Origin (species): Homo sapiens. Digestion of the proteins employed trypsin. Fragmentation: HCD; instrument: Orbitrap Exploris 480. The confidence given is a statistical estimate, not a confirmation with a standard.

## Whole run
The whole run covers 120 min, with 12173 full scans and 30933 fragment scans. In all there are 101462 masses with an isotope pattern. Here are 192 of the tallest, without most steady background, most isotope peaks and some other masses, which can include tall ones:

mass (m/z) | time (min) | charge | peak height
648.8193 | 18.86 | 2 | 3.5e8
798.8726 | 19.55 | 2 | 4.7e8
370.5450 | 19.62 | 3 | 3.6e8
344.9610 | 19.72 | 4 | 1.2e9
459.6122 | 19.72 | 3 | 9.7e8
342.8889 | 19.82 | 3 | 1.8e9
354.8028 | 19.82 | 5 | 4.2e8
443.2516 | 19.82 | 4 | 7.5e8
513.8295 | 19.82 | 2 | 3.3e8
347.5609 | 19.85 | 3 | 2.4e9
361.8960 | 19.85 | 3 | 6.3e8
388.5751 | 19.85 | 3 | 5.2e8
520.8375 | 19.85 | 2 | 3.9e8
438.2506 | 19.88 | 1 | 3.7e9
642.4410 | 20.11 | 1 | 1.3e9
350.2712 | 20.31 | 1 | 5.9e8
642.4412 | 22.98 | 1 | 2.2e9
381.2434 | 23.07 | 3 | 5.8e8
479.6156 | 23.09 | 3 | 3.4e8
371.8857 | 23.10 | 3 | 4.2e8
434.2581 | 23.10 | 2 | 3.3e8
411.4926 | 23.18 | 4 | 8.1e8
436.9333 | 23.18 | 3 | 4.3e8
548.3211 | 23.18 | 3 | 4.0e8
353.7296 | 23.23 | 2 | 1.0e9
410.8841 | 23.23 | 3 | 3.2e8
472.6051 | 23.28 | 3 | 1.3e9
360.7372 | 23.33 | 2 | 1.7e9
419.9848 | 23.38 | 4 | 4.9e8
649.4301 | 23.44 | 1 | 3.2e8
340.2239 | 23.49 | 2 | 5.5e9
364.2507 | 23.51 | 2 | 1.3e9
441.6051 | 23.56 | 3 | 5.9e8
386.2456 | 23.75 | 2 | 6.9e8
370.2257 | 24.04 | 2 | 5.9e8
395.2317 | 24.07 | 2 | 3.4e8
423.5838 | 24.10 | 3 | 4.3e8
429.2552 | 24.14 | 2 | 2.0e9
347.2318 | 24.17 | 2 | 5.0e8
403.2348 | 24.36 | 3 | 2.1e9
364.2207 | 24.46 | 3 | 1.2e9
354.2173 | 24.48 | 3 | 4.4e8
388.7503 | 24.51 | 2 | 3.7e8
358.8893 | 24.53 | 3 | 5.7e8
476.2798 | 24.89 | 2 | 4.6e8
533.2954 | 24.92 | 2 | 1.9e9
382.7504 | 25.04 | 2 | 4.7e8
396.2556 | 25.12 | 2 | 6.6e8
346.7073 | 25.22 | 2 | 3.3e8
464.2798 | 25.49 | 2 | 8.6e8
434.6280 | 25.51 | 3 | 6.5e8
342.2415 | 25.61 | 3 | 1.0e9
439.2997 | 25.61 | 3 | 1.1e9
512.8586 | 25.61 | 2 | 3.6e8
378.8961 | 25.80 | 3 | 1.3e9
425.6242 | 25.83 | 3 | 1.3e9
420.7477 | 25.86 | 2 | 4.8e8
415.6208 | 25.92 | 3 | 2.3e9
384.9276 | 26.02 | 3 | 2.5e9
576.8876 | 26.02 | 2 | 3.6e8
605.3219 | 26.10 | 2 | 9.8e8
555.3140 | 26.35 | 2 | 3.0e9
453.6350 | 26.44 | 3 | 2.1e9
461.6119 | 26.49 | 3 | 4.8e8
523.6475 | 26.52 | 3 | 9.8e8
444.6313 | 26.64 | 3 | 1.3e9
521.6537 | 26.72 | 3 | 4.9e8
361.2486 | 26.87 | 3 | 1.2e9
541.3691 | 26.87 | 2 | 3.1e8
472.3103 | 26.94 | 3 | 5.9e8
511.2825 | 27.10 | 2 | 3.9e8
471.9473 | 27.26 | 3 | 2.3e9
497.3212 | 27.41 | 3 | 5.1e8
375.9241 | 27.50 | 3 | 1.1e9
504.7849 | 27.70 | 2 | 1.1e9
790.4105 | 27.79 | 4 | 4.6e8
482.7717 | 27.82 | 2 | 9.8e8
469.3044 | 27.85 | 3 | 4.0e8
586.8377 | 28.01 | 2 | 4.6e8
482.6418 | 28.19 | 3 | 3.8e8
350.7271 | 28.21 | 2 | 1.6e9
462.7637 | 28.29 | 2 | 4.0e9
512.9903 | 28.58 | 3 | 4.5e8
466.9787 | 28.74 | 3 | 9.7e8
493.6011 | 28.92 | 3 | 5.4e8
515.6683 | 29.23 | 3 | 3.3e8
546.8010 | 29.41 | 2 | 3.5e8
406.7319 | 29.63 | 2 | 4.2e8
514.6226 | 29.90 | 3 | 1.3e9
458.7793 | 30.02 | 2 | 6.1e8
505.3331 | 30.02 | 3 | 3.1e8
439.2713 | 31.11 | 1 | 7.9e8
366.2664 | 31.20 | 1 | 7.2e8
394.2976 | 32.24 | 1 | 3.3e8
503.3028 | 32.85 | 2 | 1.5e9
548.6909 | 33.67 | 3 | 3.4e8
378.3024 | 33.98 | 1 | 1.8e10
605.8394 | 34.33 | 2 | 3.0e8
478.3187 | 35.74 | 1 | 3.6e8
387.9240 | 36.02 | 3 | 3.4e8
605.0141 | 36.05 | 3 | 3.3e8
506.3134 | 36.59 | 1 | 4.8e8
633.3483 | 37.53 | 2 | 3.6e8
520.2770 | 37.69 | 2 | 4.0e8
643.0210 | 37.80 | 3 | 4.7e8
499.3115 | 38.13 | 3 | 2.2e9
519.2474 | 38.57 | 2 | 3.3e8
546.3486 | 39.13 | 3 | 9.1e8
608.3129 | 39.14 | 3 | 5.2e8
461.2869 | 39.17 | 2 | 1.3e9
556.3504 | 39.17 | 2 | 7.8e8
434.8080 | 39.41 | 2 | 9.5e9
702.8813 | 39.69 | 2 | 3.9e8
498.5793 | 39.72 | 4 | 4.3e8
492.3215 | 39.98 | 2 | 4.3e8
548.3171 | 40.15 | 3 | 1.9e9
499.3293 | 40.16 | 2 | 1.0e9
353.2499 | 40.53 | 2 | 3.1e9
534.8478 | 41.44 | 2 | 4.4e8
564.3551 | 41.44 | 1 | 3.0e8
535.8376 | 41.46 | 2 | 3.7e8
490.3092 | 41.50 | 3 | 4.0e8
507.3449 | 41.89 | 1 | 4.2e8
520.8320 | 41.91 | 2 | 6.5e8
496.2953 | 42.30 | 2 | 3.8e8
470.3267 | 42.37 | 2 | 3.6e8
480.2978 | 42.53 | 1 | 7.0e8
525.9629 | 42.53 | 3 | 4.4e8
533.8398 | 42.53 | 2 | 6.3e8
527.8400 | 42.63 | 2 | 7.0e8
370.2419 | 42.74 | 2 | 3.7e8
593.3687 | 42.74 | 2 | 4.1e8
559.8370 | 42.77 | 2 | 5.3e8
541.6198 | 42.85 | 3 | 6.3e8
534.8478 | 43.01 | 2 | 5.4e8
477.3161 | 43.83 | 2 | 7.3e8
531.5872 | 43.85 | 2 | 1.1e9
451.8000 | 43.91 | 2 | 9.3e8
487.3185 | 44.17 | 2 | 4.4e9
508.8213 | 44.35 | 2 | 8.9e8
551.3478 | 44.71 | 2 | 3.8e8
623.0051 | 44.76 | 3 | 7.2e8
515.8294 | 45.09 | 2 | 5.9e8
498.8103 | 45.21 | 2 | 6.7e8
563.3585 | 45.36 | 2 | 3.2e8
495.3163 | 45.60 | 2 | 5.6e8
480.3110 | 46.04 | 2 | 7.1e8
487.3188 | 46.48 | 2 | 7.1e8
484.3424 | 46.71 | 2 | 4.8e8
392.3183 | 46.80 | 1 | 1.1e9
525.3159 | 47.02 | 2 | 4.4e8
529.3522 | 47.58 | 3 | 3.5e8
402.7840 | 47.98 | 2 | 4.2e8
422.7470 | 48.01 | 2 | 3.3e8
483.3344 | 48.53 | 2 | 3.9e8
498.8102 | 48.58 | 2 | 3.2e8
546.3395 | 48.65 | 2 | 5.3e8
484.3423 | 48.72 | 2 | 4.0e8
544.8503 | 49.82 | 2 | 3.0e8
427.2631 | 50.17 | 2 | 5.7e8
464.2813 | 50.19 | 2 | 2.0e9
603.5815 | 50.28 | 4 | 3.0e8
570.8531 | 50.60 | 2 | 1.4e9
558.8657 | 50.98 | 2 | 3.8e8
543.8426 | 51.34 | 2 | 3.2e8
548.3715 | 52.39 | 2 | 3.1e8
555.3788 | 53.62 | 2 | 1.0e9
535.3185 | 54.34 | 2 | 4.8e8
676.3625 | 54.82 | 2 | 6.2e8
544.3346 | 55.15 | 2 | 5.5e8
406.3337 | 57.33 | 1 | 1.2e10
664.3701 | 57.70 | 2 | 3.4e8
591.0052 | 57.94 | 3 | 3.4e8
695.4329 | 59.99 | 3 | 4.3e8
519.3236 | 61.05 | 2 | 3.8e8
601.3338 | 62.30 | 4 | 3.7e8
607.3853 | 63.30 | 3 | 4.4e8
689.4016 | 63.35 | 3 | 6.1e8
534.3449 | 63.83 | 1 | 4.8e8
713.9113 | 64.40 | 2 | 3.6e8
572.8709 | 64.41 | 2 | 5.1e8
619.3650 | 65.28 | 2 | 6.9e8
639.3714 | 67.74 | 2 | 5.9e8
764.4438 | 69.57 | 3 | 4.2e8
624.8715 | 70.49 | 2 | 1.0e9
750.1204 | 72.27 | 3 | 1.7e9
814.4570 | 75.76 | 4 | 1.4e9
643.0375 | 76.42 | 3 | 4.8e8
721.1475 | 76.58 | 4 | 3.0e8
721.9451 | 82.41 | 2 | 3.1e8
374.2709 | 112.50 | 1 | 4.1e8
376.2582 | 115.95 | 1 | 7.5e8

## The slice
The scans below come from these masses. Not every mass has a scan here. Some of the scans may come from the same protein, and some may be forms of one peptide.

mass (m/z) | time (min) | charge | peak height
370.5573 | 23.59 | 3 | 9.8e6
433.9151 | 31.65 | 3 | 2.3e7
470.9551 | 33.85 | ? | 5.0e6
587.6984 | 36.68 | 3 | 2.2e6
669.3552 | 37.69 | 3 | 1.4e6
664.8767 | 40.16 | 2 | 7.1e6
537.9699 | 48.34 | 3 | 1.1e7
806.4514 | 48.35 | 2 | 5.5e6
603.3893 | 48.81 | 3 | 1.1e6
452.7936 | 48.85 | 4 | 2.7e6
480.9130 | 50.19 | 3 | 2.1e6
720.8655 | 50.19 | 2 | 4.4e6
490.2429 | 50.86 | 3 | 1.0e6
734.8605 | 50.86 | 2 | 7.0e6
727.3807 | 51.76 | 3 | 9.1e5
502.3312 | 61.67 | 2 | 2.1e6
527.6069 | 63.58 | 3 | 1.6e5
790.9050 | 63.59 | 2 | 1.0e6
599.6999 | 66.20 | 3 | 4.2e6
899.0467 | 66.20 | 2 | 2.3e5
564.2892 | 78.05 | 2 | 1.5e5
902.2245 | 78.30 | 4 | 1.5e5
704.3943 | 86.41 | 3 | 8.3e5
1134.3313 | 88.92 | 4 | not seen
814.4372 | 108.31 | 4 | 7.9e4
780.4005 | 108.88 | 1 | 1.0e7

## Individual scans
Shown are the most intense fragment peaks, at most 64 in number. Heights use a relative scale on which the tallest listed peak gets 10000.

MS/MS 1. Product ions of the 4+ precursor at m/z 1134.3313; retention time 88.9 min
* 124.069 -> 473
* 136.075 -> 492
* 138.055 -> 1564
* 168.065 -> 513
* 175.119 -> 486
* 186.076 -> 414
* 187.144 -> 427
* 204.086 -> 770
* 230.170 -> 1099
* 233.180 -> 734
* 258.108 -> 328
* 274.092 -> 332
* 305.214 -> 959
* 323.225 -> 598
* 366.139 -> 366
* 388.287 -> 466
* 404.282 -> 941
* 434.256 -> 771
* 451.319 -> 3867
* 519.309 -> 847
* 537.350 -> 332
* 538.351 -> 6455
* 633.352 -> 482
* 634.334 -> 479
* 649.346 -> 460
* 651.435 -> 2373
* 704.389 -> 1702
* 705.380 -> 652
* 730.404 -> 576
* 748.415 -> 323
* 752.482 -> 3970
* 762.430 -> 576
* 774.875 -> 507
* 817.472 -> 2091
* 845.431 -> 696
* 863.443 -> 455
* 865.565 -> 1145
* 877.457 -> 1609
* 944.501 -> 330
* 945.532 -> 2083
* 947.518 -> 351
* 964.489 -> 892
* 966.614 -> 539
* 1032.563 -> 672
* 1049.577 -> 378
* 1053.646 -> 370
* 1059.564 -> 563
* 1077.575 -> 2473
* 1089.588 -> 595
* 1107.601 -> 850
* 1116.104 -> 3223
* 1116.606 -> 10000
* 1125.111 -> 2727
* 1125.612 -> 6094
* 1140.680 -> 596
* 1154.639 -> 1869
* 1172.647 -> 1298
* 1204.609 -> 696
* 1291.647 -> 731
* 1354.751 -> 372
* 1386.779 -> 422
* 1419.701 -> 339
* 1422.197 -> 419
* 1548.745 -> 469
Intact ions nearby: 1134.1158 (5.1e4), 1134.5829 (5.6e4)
Matched peaks: y1 (451.319) | y2 (538.351) | y3 (651.435) | y4 (752.482) | y5 (865.565) | y6 (966.614) | y7 (1053.646) | y8 (1140.680) | b1 (404.282) | b2 (519.309) | b3 (633.352) | b4 (704.389) | b5 (817.472) | b6 (945.532) | b7 (1032.563) | b8 (1089.588) | b9 (1204.609) | b10 (1291.647) | b11 (1419.701) | b12 (1548.745) | y16-H2O++ (1154.639) | internal QE (258.108) | Imm-Y (136.075) | intact tag (305.214)
Candidates, best first:
* [TMTpro]-VDNALQSGN[Deamidated]SQESVTEQDSK[TMTpro]DSTYSLSSTLTLSK[TMTpro] via the M+1 peak, strong
* [TMTpro]-VDNALQSGN[Deamidated]SQESVTEQ[Deamidated]DSK[TMTpro]DSTYSLSSTLTLSK[TMTpro], very weak
Either deamidation, or the instrument picked a heavier isotope.

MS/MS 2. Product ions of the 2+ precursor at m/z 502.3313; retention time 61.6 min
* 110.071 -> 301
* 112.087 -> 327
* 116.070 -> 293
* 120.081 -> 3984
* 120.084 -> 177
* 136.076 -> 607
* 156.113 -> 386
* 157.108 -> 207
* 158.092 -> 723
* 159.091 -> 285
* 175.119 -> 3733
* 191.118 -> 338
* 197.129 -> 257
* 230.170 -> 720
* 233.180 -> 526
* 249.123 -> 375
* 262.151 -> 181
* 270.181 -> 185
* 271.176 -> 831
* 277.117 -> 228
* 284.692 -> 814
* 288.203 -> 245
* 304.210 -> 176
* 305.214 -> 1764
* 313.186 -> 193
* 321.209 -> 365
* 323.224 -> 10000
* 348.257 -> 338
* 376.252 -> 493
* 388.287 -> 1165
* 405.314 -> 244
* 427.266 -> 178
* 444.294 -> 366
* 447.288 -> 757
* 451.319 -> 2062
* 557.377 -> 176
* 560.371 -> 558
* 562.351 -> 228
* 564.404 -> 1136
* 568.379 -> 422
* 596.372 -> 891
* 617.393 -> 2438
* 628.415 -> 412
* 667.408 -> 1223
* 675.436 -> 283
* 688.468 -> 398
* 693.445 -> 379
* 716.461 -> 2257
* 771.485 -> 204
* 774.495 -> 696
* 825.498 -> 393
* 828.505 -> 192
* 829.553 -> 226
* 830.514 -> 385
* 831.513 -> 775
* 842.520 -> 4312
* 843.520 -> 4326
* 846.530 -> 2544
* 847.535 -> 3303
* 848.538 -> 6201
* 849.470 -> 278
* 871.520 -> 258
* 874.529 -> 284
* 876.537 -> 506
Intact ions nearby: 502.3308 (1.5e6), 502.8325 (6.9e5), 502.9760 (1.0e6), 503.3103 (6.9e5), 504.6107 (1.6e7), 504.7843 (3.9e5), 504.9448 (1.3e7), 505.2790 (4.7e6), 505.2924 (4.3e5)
Matched peaks: y1 (175.119) | y2 (288.203) | y4 (444.294) | y5 (557.377) | y6 (628.415) | b1 (376.252) | b2 (447.288) | b3 (560.371) | b4 (617.393) | b5 (716.461) | b6 (829.553) | y1-H2O (157.108) | y1-NH3 (158.092) | y2-NH3 (271.176) | y4-NH3 (427.266) | a1 (348.257) | a5 (688.468) | Imm-R-NH3 (112.087) | intact tag (305.214)
Candidates, best first:
* [TMTpro]-AALGVLR, very strong

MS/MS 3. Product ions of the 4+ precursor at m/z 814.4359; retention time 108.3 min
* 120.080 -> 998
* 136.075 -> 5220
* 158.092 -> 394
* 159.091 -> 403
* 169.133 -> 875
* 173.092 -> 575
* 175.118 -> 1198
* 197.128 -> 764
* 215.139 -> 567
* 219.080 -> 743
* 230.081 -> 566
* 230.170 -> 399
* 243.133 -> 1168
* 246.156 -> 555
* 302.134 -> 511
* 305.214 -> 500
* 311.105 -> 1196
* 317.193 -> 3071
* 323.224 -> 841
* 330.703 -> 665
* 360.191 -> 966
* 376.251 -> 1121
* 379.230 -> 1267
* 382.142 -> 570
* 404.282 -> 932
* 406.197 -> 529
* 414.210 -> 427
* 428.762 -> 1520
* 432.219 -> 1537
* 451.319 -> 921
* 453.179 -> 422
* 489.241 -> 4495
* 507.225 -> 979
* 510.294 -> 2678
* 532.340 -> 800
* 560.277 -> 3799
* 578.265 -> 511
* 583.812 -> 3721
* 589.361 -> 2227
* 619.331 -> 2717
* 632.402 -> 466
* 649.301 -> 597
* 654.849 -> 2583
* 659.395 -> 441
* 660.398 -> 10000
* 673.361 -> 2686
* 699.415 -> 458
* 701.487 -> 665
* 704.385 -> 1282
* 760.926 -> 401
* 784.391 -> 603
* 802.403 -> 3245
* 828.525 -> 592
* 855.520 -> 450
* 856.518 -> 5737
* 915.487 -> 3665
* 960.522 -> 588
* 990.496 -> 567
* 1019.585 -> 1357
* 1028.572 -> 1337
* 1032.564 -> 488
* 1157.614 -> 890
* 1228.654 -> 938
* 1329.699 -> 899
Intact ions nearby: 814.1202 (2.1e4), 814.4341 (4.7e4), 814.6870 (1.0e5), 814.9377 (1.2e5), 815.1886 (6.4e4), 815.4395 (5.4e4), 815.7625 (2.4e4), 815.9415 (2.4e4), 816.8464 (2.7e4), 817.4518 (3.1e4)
Matched peaks: y1 (175.118) | y2 (246.156) | y3 (317.193) | y4 (432.219) | y5 (489.241) | y6 (560.277) | y7 (673.361) | y8 (802.403) | y9 (915.487) | y10 (1028.572) | y11 (1157.614) | y12 (1228.654) | y13 (1329.699) | b1 (404.282) | b3 (532.340) | b4 (589.361) | b5 (660.398) | b7 (856.518) | b8 (1019.585) | y1-NH3 (158.092) | y4-H2O (414.210) | y8-H2O (784.391) | a5 (632.402) | a7 (828.525) | internal PV-CO (169.133) | internal TA (173.092) | internal PV (197.128) | internal LT (215.139) | internal M[Oxidation]A (219.080) | internal LE (243.133) | internal TAE (302.134) | internal YM[Oxidation] (311.105) | internal PVY (360.191) | internal YM[Oxidation]A (382.142) | internal LEY (406.197) | internal YM[Oxidation]AA (453.179) | internal PVYM[Oxidation] (507.225) | internal PVYM[Oxidation]A (578.265) | internal PVYM[Oxidation]AA (649.301) | Imm-Y (136.075) | intact tag (305.214)
Candidates, best first:
* [TMTpro]-VGAGAPVYM[Oxidation]AAVLEYLTAEILELAGN[Deamidated]AAR, very strong

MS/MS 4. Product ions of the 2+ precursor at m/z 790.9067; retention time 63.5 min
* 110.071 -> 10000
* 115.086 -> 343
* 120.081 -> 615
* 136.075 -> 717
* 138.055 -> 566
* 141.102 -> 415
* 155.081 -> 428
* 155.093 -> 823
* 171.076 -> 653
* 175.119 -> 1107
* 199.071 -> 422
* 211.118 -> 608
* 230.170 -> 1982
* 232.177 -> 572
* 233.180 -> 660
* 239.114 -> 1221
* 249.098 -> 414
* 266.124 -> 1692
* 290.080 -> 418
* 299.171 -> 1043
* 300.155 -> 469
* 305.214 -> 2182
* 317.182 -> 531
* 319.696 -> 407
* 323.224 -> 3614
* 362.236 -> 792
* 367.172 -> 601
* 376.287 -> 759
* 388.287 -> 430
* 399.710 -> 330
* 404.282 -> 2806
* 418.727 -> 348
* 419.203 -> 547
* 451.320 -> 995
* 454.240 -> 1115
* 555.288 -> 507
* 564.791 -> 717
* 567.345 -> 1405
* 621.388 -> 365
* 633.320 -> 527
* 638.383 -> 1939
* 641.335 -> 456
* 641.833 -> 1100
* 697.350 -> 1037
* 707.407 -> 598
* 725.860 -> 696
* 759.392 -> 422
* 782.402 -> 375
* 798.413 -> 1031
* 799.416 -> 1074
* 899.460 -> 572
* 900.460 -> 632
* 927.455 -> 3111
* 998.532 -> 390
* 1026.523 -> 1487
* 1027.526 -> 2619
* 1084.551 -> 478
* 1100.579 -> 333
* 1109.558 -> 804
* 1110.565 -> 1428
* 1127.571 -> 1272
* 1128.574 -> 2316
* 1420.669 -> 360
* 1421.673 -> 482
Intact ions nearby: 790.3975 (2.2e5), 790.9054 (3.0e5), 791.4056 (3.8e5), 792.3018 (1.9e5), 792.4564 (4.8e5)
Matched peaks: y3 (317.182) | y4 (454.240) | y5 (555.288) | b1 (404.282) | b2 (567.345) | b3 (638.383) | b4 (798.413) | b5 (927.455) | b6 (1026.523) | b7 (1127.571) | y3-H2O (299.171) | y3-NH3 (300.155) | b7-H2O (1109.558) | a1 (376.287) | a5 (899.460) | a6 (998.532) | internal TH-CO (211.118) | internal TH (239.114) | internal HQ (266.124) | internal C[Carbamidomethyl]E (290.080) | internal THQ (367.172) | Imm-H (110.071) | Imm-Y (136.075) | intact tag (305.214) | a5 isotope (900.460)
Candidates, best first:
* [TMTpro]-VYAC[Carbamidomethyl]EVTHQGL, very strong

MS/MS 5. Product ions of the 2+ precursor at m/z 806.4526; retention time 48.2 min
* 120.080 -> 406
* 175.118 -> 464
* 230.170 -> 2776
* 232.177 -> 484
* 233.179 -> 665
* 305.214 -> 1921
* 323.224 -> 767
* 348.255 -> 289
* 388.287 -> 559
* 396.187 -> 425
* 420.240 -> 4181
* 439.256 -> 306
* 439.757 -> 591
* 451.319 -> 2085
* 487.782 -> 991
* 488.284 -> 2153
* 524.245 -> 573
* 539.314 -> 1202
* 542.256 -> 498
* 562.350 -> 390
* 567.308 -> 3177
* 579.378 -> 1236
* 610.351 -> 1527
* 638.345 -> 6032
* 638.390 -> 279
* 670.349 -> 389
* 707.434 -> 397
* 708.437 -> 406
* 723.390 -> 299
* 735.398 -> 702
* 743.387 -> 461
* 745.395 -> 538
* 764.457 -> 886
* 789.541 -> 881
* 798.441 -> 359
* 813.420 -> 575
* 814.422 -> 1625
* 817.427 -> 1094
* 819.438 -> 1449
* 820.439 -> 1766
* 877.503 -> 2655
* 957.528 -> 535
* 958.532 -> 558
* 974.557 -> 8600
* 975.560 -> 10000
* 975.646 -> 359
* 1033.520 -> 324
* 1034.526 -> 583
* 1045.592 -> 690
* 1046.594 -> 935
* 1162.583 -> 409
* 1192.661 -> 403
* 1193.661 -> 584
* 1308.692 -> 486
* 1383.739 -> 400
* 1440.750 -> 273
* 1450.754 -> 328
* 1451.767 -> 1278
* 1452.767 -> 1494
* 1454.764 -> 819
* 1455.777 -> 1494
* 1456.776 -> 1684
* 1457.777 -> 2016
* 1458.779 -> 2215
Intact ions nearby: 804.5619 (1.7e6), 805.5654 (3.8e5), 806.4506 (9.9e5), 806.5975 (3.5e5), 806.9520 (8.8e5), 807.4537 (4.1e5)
Matched peaks: y1 (451.319) | y2 (579.378) | y3 (707.434) | y4 (764.457) | y5 (877.503) | y5++ (439.256) | y6 (974.557) | y6++ (487.782) | y7 (1045.592) | y8 (1192.661) | b1 (420.240) | b2 (567.308) | b3 (638.345) | b4 (735.398) | b7 (1033.520) | y2-NH3 (562.350) | y6-NH3 (957.528) | a2 (539.314) | a3 (610.351) | internal PP[Oxidation]GQ (396.187) | internal PP[Oxidation]GQQ (524.245) | Imm-F (120.080) | intact tag (305.214) | y6-NH3 isotope (958.532) | y6 isotope (975.560) | y8 isotope (1193.661)
Candidates, best first:
* [TMTpro]-DFAPP[Oxidation]GQQK[TMTpro], strong

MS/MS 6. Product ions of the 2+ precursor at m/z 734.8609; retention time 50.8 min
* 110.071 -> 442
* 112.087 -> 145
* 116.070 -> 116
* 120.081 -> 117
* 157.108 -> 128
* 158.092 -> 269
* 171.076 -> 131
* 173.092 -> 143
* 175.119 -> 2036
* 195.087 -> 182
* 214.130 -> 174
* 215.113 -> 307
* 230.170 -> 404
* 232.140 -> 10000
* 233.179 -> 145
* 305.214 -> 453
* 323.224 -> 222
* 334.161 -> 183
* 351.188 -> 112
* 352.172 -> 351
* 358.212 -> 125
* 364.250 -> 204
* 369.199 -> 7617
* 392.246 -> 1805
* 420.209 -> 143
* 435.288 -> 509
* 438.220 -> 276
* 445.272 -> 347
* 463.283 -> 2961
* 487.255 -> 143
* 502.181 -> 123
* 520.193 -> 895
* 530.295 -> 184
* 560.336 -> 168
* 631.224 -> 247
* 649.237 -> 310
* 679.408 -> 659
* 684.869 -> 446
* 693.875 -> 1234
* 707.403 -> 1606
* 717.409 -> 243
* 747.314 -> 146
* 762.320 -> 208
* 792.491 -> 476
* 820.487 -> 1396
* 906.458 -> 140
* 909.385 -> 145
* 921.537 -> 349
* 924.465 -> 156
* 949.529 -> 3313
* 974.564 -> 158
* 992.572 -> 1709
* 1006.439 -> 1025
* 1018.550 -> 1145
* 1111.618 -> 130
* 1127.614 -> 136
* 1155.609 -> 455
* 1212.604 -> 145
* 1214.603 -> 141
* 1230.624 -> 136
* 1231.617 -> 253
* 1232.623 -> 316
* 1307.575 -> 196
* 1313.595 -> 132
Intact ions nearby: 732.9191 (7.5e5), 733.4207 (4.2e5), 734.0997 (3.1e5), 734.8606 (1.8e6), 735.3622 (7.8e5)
Matched peaks: y1 (175.119) | y2 (232.140) | y3 (369.199) | y4 (520.193) | y5 (649.237) | y6 (762.320) | y7 (909.385) | y8 (1006.439) | b1 (392.246) | b2 (463.283) | b3 (560.336) | b4 (707.403) | b5 (820.487) | b6 (949.529) | y1-H2O (157.108) | y1-NH3 (158.092) | y2-H2O (214.130) | y2-NH3 (215.113) | y3-H2O (351.188) | y3-NH3 (352.172) | y4-H2O (502.181) | y5-H2O (631.224) | b2-H2O (445.272) | a1 (364.250) | a2 (435.288) | a4 (679.408) | a5 (792.491) | a6 (921.537) | internal HG (195.087) | internal PFI (358.212) | internal PFIE (487.255) | Imm-H (110.071) | Imm-R-NH3 (112.087) | Imm-F (120.081) | intact tag (305.214)
Candidates, best first:
* [TMTpro]-SAPFIEC[Trioxidation]HGR, strong

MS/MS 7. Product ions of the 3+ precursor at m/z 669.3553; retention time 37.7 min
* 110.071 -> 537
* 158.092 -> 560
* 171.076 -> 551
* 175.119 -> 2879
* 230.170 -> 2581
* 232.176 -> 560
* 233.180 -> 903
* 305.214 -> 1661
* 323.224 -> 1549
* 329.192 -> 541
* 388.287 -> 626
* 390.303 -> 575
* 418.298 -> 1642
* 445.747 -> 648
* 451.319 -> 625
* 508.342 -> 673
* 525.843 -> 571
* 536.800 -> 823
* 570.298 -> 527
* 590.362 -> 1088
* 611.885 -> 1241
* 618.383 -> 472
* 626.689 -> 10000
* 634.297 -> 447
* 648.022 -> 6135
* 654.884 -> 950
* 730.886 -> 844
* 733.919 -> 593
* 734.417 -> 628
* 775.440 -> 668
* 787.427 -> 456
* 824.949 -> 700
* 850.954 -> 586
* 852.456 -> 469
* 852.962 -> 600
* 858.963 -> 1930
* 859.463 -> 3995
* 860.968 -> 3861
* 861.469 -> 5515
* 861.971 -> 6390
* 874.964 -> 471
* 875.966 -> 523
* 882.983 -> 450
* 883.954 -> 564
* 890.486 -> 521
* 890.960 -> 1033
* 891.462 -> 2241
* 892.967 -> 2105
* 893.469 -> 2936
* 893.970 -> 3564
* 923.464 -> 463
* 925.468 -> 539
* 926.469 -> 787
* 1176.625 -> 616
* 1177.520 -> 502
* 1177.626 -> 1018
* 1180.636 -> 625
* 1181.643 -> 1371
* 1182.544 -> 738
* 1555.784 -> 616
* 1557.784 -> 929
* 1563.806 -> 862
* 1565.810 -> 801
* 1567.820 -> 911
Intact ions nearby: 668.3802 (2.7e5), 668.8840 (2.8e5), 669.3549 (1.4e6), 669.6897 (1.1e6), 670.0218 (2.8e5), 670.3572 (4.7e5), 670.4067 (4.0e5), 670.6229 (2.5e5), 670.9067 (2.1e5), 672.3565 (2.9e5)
Matched peaks: y1 (175.119) | b1 (418.298) | b3 (618.383) | b4++ (525.843) | b5++ (590.362) | b6++ (654.884) | b8++ (733.919) | y1-NH3 (158.092) | y3-CH4SO (329.192) | y6-CH4SO (634.297) | a1 (390.303) | p-CH4SO+++ (648.022) | intact tag (305.214) | b8++ isotope (734.417)
Candidates, best first:
* [TMTpro]-LAEK[TMTpro]EETGM[Oxidation]AM[Oxidation]R, strong

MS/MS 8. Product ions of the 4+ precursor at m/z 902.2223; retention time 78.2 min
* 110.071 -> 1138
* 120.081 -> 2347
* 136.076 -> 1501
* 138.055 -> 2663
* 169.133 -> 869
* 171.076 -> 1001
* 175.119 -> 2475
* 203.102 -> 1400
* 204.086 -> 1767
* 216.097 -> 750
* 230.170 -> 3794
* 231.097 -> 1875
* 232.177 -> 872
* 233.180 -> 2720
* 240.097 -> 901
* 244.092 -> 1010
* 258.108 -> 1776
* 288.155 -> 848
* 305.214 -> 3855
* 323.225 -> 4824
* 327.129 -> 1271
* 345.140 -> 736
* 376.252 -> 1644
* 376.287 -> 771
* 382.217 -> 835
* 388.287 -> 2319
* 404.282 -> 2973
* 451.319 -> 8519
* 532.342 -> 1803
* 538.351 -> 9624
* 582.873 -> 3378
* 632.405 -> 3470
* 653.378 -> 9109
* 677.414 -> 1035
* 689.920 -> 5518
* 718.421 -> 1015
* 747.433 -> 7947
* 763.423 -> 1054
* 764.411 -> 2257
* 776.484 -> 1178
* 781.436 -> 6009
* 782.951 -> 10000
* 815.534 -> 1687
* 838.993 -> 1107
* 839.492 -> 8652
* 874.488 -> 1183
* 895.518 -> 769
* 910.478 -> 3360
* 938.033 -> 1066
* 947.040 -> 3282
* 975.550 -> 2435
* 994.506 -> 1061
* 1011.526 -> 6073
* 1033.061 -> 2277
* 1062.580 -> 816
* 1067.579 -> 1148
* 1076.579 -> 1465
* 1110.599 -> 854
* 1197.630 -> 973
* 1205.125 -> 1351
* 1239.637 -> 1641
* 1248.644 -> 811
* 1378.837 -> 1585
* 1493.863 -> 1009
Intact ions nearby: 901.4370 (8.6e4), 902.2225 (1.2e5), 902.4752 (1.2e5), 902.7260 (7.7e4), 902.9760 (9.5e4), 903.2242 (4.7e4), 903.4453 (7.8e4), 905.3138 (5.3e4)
Matched peaks: y1 (451.319) | y2 (538.351) | y3 (653.378) | y4 (781.436) | y5 (910.478) | y6 (1011.526) | y7 (1110.599) | y8 (1197.630) | b1 (404.282) | b2 (532.342) | b13++ (1033.061) | b14++ (1076.579) | b16++ (1205.125) | b17++ (1248.644) | y4-H2O (763.423) | y4-NH3 (764.411) | y4-H2O++ (382.217) | y6-NH3 (994.506) | b14-H2O++ (1067.579) | b17-H2O++ (1239.637) | a1 (376.287) | internal SVT (288.155) | internal SQE-H2O (327.129) | internal SQE (345.140) | intact tag (305.214)
Candidates, best first:
* [TMTpro]-VQW[Oxidation]K[TMTpro]VDNALQSGNSQESVTEQDSK[TMTpro], very weak

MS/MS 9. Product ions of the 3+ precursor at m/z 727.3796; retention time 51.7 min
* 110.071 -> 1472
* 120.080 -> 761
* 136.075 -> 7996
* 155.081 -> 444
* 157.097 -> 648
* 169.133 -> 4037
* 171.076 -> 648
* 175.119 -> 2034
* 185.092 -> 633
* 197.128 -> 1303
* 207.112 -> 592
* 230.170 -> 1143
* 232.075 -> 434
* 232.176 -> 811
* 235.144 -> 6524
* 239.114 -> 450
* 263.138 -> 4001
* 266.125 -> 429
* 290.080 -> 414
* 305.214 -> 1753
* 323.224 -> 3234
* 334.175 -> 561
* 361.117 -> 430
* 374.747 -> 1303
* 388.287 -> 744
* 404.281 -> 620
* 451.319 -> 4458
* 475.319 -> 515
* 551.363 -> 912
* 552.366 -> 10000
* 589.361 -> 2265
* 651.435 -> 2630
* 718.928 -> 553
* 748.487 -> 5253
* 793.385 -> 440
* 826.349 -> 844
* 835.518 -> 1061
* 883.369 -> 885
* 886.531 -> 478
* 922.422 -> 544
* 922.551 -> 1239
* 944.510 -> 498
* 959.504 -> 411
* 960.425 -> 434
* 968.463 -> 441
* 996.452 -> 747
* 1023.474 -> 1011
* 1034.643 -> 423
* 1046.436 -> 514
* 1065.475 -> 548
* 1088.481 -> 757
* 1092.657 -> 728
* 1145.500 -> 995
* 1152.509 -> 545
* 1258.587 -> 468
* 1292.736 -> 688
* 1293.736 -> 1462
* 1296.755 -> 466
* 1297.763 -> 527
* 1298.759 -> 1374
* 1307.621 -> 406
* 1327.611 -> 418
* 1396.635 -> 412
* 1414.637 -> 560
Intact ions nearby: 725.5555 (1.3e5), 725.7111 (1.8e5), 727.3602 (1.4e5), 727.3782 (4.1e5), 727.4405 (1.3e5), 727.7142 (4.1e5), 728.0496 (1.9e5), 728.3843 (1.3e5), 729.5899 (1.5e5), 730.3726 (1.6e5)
Matched peaks: y1 (451.319) | y2 (552.366) | y3 (651.435) | y4 (748.487) | y4++ (374.747) | y5 (835.518) | y6 (922.551) | y8 (1092.657) | y15++ (959.504) | b2 (263.138) | b3 (334.175) | b8 (960.425) | b9 (1088.481) | b10 (1145.500) | b11 (1258.587) | b12-H2O (1327.611) | b13-H2O (1414.637) | a2 (235.144) | internal SP-CO (157.097) | internal PV-CO (169.133) | internal SP (185.092) | internal PV (197.128) | internal AC[Carbamidomethyl] (232.075) | internal TH (239.114) | internal HQ (266.125) | internal C[Carbamidomethyl]E (290.080) | internal AC[Carbamidomethyl]E (361.117) | Imm-H (110.071) | Imm-Y (136.075) | intact tag (305.214)
Candidates, best first:
* VYAC[Carbamidomethyl]EVTHQGLSSPVTK[TMTpro], very strong

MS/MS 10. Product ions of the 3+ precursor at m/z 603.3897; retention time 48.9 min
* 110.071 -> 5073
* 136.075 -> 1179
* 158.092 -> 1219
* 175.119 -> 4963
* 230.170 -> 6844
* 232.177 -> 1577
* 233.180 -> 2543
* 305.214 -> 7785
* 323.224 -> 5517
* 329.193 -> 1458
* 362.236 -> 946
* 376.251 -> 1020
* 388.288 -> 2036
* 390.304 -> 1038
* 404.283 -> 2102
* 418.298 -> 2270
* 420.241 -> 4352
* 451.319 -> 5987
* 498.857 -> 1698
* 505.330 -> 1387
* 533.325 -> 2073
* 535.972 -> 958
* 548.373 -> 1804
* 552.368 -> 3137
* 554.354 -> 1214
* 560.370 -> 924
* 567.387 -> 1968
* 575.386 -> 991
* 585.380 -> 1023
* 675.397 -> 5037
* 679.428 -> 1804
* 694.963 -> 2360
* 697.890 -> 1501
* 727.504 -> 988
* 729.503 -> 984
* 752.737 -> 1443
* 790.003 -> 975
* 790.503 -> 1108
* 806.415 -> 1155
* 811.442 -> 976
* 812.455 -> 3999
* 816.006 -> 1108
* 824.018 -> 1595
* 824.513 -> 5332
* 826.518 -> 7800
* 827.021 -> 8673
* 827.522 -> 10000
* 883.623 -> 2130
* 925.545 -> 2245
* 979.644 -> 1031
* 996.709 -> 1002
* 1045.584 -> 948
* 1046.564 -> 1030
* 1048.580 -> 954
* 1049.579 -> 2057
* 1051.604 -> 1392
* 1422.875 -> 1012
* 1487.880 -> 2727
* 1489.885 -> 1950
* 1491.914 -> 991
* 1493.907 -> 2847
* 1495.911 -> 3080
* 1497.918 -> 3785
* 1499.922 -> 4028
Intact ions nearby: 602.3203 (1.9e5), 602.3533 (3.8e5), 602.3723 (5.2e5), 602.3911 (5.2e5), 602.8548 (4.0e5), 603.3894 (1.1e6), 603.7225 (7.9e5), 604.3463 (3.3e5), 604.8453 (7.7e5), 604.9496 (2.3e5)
Matched peaks: y1 (451.319) | y2 (883.623) | y3 (996.709) | y3++ (498.857) | y4++ (567.387) | y7++ (694.963) | b1 (420.241) | b2 (533.325) | b4 (675.397) | b5 (812.455) | b6 (925.545) | b7++ (679.428) | a2 (505.330) | Imm-H (110.071) | intact tag (305.214)
Candidates, best first:
* [TMTpro]-DIAAHIK[TMTpro]K[TMTpro], very strong

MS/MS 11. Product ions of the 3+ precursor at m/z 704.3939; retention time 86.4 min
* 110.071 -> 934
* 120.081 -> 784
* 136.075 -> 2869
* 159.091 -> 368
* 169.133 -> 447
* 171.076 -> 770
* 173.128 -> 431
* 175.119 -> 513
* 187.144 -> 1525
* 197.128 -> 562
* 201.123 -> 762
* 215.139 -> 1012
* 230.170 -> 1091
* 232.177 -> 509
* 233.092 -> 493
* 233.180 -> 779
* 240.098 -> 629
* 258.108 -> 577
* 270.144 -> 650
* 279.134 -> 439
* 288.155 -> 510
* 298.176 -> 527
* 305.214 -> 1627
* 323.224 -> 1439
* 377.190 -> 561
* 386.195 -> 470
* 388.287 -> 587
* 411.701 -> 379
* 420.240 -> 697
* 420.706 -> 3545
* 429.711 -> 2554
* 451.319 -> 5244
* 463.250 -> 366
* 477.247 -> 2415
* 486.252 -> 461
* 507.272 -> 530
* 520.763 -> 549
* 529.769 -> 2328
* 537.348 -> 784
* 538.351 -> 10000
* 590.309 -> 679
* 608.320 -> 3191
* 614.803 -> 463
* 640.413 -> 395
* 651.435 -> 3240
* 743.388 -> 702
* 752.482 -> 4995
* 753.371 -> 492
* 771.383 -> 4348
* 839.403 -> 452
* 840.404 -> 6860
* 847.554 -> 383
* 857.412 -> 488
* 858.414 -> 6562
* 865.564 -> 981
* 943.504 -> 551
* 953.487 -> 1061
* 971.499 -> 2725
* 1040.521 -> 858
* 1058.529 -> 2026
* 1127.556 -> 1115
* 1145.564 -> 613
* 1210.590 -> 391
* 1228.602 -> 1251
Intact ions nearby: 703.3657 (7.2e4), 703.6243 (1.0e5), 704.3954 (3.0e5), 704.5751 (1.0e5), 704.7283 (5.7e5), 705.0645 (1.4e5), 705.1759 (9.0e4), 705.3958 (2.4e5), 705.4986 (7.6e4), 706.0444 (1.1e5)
Matched peaks: y1 (451.319) | y2 (538.351) | y3 (651.435) | y4 (752.482) | y5 (865.564) | b1 (420.240) | b2 (507.272) | b3 (608.320) | b4 (771.383) | b5 (858.414) | b6 (971.499) | b7 (1058.529) | b8 (1145.564) | y5-H2O (847.554) | b3-H2O (590.309) | b4-H2O (753.371) | b5-H2O (840.404) | b6-H2O (953.487) | b7-H2O (1040.521) | b8-H2O (1127.556) | b9-H2O (1228.602) | a4 (743.388) | a6 (943.504) | internal SL-CO (173.128) | internal TL-CO (187.144) | internal TL-H2O (197.128) | internal SL (201.123) | internal TL (215.139) | internal SLS-H2O (270.144) | internal SLS (288.155) | Imm-Y (136.075) | intact tag (305.214)
Candidates, best first:
* [TMTpro]-DSTYSLSSTLTLSK[TMTpro], very strong

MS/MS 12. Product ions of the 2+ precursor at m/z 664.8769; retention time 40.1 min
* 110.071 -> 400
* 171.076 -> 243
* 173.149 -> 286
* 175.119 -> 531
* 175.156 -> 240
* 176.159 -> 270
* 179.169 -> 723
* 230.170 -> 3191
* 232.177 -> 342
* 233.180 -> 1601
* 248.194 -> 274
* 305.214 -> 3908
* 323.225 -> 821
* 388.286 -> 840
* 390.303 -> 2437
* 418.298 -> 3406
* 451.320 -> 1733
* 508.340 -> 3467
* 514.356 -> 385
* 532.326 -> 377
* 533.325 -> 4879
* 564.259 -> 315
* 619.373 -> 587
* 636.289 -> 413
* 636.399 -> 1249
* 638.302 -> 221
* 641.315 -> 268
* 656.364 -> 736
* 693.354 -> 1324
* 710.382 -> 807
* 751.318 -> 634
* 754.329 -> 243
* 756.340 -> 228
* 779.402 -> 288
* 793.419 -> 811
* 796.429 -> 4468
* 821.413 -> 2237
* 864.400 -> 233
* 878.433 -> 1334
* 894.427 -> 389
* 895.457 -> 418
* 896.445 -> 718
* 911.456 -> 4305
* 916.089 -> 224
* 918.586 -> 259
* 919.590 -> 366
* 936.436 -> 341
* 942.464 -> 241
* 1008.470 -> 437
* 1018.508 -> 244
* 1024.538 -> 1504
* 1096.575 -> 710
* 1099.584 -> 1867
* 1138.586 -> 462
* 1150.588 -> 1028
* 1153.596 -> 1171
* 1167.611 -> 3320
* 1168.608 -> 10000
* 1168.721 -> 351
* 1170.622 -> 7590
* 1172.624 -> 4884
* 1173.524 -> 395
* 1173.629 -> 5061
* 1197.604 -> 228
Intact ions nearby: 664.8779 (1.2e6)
Matched peaks: y1 (451.320) | y2 (508.340) | y4 (636.399) | y5 (796.429) | y6 (911.456) | b1 (418.298) | b2 (533.325) | b3 (693.354) | b5 (821.413) | b6 (878.433) | y4-NH3 (619.373) | y5-NH3 (779.402) | y6-NH3 (894.427) | a1 (390.303) | a5 (793.419) | p-NH3++ (656.364) | intact tag (305.214)
Candidates, best first:
* [TMTpro]-LDC[Carbamidomethyl]GAGK[TMTpro], strong

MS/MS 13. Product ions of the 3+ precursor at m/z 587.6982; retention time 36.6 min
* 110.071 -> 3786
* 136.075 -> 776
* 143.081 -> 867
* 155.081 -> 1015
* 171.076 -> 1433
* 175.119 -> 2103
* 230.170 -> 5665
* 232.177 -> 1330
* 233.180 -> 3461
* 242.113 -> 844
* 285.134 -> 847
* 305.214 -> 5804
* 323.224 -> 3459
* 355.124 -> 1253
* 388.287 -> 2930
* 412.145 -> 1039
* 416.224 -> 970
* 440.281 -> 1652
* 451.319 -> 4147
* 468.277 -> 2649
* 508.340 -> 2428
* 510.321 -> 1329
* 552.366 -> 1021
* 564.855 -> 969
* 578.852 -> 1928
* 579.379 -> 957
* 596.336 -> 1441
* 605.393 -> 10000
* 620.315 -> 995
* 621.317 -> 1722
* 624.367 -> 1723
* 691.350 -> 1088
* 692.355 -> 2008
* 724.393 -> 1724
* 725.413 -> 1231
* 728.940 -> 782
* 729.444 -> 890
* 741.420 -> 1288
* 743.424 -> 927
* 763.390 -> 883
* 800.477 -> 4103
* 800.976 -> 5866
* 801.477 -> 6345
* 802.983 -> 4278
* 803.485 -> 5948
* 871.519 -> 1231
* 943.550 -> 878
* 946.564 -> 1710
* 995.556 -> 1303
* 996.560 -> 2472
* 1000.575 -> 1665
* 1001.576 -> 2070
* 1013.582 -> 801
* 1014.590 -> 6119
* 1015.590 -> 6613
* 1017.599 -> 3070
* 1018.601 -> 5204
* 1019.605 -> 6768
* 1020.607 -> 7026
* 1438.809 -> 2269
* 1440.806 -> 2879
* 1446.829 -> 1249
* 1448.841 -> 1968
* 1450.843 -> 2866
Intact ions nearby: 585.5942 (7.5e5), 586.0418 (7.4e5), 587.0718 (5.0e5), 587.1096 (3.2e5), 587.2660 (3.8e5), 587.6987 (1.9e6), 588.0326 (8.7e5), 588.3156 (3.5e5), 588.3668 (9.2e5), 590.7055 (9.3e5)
Matched peaks: y1 (451.319) | y2 (508.340) | y3 (605.393) | b1 (468.277) | b2 (596.336) | b3 (724.393) | b4++ (578.852) | a1 (440.281) | Imm-Y (136.075) | intact tag (305.214)
Candidates, best first:
* [TMTpro]-YQQK[TMTpro]PGK[TMTpro], very strong

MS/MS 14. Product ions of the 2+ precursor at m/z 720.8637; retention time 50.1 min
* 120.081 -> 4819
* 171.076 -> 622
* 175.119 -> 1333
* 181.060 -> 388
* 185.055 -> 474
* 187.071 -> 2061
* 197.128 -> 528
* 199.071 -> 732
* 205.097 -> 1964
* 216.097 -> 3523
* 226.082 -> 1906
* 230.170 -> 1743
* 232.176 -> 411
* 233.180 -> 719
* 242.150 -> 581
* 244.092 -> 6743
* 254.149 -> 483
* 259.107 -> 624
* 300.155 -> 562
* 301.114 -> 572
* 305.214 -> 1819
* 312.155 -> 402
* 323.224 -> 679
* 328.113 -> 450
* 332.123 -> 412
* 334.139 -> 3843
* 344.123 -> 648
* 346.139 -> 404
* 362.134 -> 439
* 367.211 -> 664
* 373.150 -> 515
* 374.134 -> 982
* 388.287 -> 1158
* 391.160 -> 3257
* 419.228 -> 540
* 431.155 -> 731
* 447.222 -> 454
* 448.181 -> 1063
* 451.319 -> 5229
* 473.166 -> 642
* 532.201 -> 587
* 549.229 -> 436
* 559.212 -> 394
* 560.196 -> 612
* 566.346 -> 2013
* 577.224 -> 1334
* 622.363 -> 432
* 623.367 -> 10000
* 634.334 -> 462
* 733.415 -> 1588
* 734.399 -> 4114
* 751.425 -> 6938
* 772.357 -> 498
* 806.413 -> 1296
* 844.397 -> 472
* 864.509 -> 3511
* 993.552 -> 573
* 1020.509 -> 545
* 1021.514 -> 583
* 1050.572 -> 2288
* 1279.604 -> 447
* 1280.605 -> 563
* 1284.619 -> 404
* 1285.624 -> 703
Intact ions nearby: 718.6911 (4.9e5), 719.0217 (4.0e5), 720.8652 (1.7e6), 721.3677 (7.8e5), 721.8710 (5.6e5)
Matched peaks: y1 (451.319) | y2 (566.346) | y3 (623.367) | y4 (751.425) | y5 (864.509) | y6 (993.552) | y7 (1050.572) | b2 (244.092) | b3 (391.160) | b4 (448.181) | b5 (577.224) | y4-H2O (733.415) | y4-NH3 (734.399) | b2-H2O (226.082) | b3-H2O (373.150) | b3-NH3 (374.134) | b4-NH3 (431.155) | b5-H2O (559.212) | b5-NH3 (560.196) | a2 (216.097) | a5 (549.229) | internal GE (187.071) | internal FG (205.097) | internal IQ (242.150) | internal GEI (300.155) | internal QGD (301.114) | internal EFG (334.139) | internal FGEI (447.222) | Imm-F (120.081) | intact tag (305.214)
Candidates, best first:
* NEFGEIQGDK[TMTpro], very strong

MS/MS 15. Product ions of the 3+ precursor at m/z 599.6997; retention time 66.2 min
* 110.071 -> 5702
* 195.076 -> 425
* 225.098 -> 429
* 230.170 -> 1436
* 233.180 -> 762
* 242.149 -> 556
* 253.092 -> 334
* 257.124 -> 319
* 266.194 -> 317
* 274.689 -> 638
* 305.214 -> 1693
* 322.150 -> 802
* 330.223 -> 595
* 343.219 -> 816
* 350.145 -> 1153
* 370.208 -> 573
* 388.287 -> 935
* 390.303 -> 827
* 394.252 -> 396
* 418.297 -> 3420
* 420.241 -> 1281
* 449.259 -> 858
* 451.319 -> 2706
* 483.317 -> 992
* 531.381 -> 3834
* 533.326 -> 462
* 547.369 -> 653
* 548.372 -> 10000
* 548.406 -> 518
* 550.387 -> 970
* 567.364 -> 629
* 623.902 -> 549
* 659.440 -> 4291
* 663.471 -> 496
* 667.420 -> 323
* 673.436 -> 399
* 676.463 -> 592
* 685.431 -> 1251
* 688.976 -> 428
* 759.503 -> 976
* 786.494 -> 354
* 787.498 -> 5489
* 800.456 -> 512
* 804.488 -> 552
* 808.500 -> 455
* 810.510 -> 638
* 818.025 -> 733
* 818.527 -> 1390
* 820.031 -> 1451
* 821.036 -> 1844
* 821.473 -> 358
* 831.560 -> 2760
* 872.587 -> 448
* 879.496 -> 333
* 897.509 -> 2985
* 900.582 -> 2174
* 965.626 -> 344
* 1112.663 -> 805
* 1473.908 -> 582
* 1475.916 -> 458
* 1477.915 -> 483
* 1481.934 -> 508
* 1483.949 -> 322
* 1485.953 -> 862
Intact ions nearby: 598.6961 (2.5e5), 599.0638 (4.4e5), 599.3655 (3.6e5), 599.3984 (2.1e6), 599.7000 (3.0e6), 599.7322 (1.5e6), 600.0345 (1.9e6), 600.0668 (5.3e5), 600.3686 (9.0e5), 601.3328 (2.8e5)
Matched peaks: y1 (451.319) | y2 (548.372) | y2++ (274.689) | y3 (685.431) | y3++ (343.219) | y4 (800.456) | y5 (897.509) | y5++ (449.259) | b1 (418.297) | b2 (531.381) | b3 (659.440) | b4 (787.498) | b5 (900.582) | b7 (1112.663) | y3-H2O (667.420) | y5-H2O (879.496) | a1 (390.303) | a4 (759.503) | a5 (872.587) | internal DH-CO (225.098) | internal LQ (242.149) | internal DH (253.092) | internal QQ (257.124) | internal PDH (350.145) | internal LQQ (370.208) | Imm-H (110.071) | intact tag (305.214)
Candidates, best first:
* [TMTpro]-ILQQIPDHPK[TMTpro], very strong

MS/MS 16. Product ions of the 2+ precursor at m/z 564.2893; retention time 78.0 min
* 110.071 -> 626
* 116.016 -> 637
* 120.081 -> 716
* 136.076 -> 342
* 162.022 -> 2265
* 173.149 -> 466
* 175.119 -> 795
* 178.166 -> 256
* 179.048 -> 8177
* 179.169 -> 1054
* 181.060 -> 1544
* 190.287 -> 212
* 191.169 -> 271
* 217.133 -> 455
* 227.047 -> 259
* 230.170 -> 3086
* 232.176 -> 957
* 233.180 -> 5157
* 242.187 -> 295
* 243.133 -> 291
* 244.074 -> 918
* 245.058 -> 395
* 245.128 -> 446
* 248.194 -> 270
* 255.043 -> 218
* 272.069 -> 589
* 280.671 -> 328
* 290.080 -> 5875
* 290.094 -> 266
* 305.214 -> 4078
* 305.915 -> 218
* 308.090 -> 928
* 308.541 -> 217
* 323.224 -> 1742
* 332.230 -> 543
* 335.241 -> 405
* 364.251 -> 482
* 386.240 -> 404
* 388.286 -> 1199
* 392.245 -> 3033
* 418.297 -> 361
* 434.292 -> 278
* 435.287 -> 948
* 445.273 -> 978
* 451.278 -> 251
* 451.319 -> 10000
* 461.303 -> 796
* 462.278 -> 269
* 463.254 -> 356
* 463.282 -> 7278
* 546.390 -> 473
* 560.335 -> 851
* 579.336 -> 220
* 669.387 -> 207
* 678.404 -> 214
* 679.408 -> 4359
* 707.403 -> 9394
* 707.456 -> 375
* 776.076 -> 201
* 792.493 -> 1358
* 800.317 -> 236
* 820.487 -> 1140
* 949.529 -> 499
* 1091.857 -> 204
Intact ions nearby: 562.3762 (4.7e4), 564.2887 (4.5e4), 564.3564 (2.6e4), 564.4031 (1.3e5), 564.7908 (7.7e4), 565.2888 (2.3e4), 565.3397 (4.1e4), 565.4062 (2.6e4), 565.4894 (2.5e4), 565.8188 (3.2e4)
Against scan 6, the neutral mass is about 341.14 Da lighter. Recurring here: scan 6's b1, b2, b3, b4, b5 and b6. Shifted by that mass: scan 6's y4 to 179.048 (y1 here), y5 to 308.090 (y2 here).
Matched peaks: y1 (179.048) | y2 (308.090) | b1 (392.245) | b2 (463.282) | b3 (560.335) | b4 (707.403) | b5 (820.487) | b6 (949.529) | y2-H2O (290.080) | b2-H2O (445.273) | a1 (364.251) | a2 (435.287) | a4 (679.408) | a5 (792.493) | internal PF-CO (217.133) | internal IE (243.133) | internal PF (245.128) | Imm-F (120.081) | intact tag (305.214)
Candidates, best first:
* [TMTpro]-SAPFIEC[Carbamidomethyl], very strong

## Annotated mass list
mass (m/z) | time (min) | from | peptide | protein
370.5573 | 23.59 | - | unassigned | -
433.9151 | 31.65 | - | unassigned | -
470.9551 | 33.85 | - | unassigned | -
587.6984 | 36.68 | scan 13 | [TMTpro]-YQQK[TMTpro]PGK[TMTpro] | Immunoglobulin kappa light chain (P0DOX7) (or a close relative)
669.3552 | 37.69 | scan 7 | [TMTpro]-LAEK[TMTpro]EETGM[Oxidation]AM[Oxidation]R | TGM2
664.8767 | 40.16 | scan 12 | [TMTpro]-LDC[Carbamidomethyl]GAGK[TMTpro] | SCRN1
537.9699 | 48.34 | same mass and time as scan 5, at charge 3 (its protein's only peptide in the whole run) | [TMTpro]-DFAPP[Oxidation]GQQK[TMTpro] | TMEM109 (rests on one peptide)
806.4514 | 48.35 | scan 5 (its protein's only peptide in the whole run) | [TMTpro]-DFAPP[Oxidation]GQQK[TMTpro] | TMEM109 (rests on one peptide)
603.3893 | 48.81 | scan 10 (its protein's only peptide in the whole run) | [TMTpro]-DIAAHIK[TMTpro]K[TMTpro] | DYNLL1 (rests on one peptide)
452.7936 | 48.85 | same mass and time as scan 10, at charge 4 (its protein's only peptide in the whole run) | [TMTpro]-DIAAHIK[TMTpro]K[TMTpro] | DYNLL1 (rests on one peptide)
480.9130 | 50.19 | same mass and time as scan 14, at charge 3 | NEFGEIQGDK[TMTpro] | TGM2
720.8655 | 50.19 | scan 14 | NEFGEIQGDK[TMTpro] | TGM2
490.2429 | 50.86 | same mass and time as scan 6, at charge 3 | [TMTpro]-SAPFIEC[Trioxidation]HGR | COL4A1 (or a close relative)
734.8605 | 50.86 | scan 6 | [TMTpro]-SAPFIEC[Trioxidation]HGR | COL4A1 (or a close relative)
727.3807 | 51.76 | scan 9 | VYAC[Carbamidomethyl]EVTHQGLSSPVTK[TMTpro] | Immunoglobulin kappa light chain (P0DOX7) (or a close relative)
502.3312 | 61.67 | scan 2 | [TMTpro]-AALGVLR | FDXR
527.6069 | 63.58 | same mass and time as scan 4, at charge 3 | [TMTpro]-VYAC[Carbamidomethyl]EVTHQGL | Immunoglobulin kappa light chain (P0DOX7) (or a close relative)
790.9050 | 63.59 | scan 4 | [TMTpro]-VYAC[Carbamidomethyl]EVTHQGL | Immunoglobulin kappa light chain (P0DOX7) (or a close relative)
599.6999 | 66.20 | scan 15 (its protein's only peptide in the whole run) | [TMTpro]-ILQQIPDHPK[TMTpro] | DSC1, a contaminant (rests on one peptide)
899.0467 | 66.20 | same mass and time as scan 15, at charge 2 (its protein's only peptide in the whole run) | [TMTpro]-ILQQIPDHPK[TMTpro] | DSC1, a contaminant (rests on one peptide)
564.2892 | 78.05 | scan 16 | [TMTpro]-SAPFIEC[Carbamidomethyl] | COL4A1 (or a close relative)
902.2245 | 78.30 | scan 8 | [TMTpro]-VQW[Oxidation]K[TMTpro]VDNALQSGNSQESVTEQDSK[TMTpro] (only a guess) | Immunoglobulin kappa light chain (P0DOX7) (or a close relative), if the peptide is right
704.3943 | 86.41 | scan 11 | [TMTpro]-DSTYSLSSTLTLSK[TMTpro] | Immunoglobulin kappa light chain (P0DOX7) (or a close relative)
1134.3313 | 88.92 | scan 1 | [TMTpro]-VDNALQSGN[Deamidated]SQESVTEQDSK[TMTpro]DSTYSLSSTLTLSK[TMTpro] via the M+1 peak | Immunoglobulin kappa light chain (P0DOX7) (or a close relative)
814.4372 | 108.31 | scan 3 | [TMTpro]-VGAGAPVYM[Oxidation]AAVLEYLTAEILELAGN[Deamidated]AAR | H2AC18 (or a close relative)
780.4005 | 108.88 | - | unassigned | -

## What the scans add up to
- Scans 1, 4, 9, 11 and 13: 5 peptides of Immunoglobulin kappa light chain (P0DOX7). These scans cover residues 36-42, 150-183 and 191-207 of its 214 residues. Each could also come from a close relative. Scan 8 may belong here too.
- Scans 6 and 16: 2 peptides of Collagen alpha-1(IV) chain (COL4A1, P02462). These scans cover residues 1610-1619 of its 1669 residues. Each could also come from a close relative.
- Scans 7 and 14: 2 peptides of Protein-glutamine gamma-glutamyltransferase 2 (TGM2, P21980). These scans cover residues 318-327 and 465-476 of its 687 residues.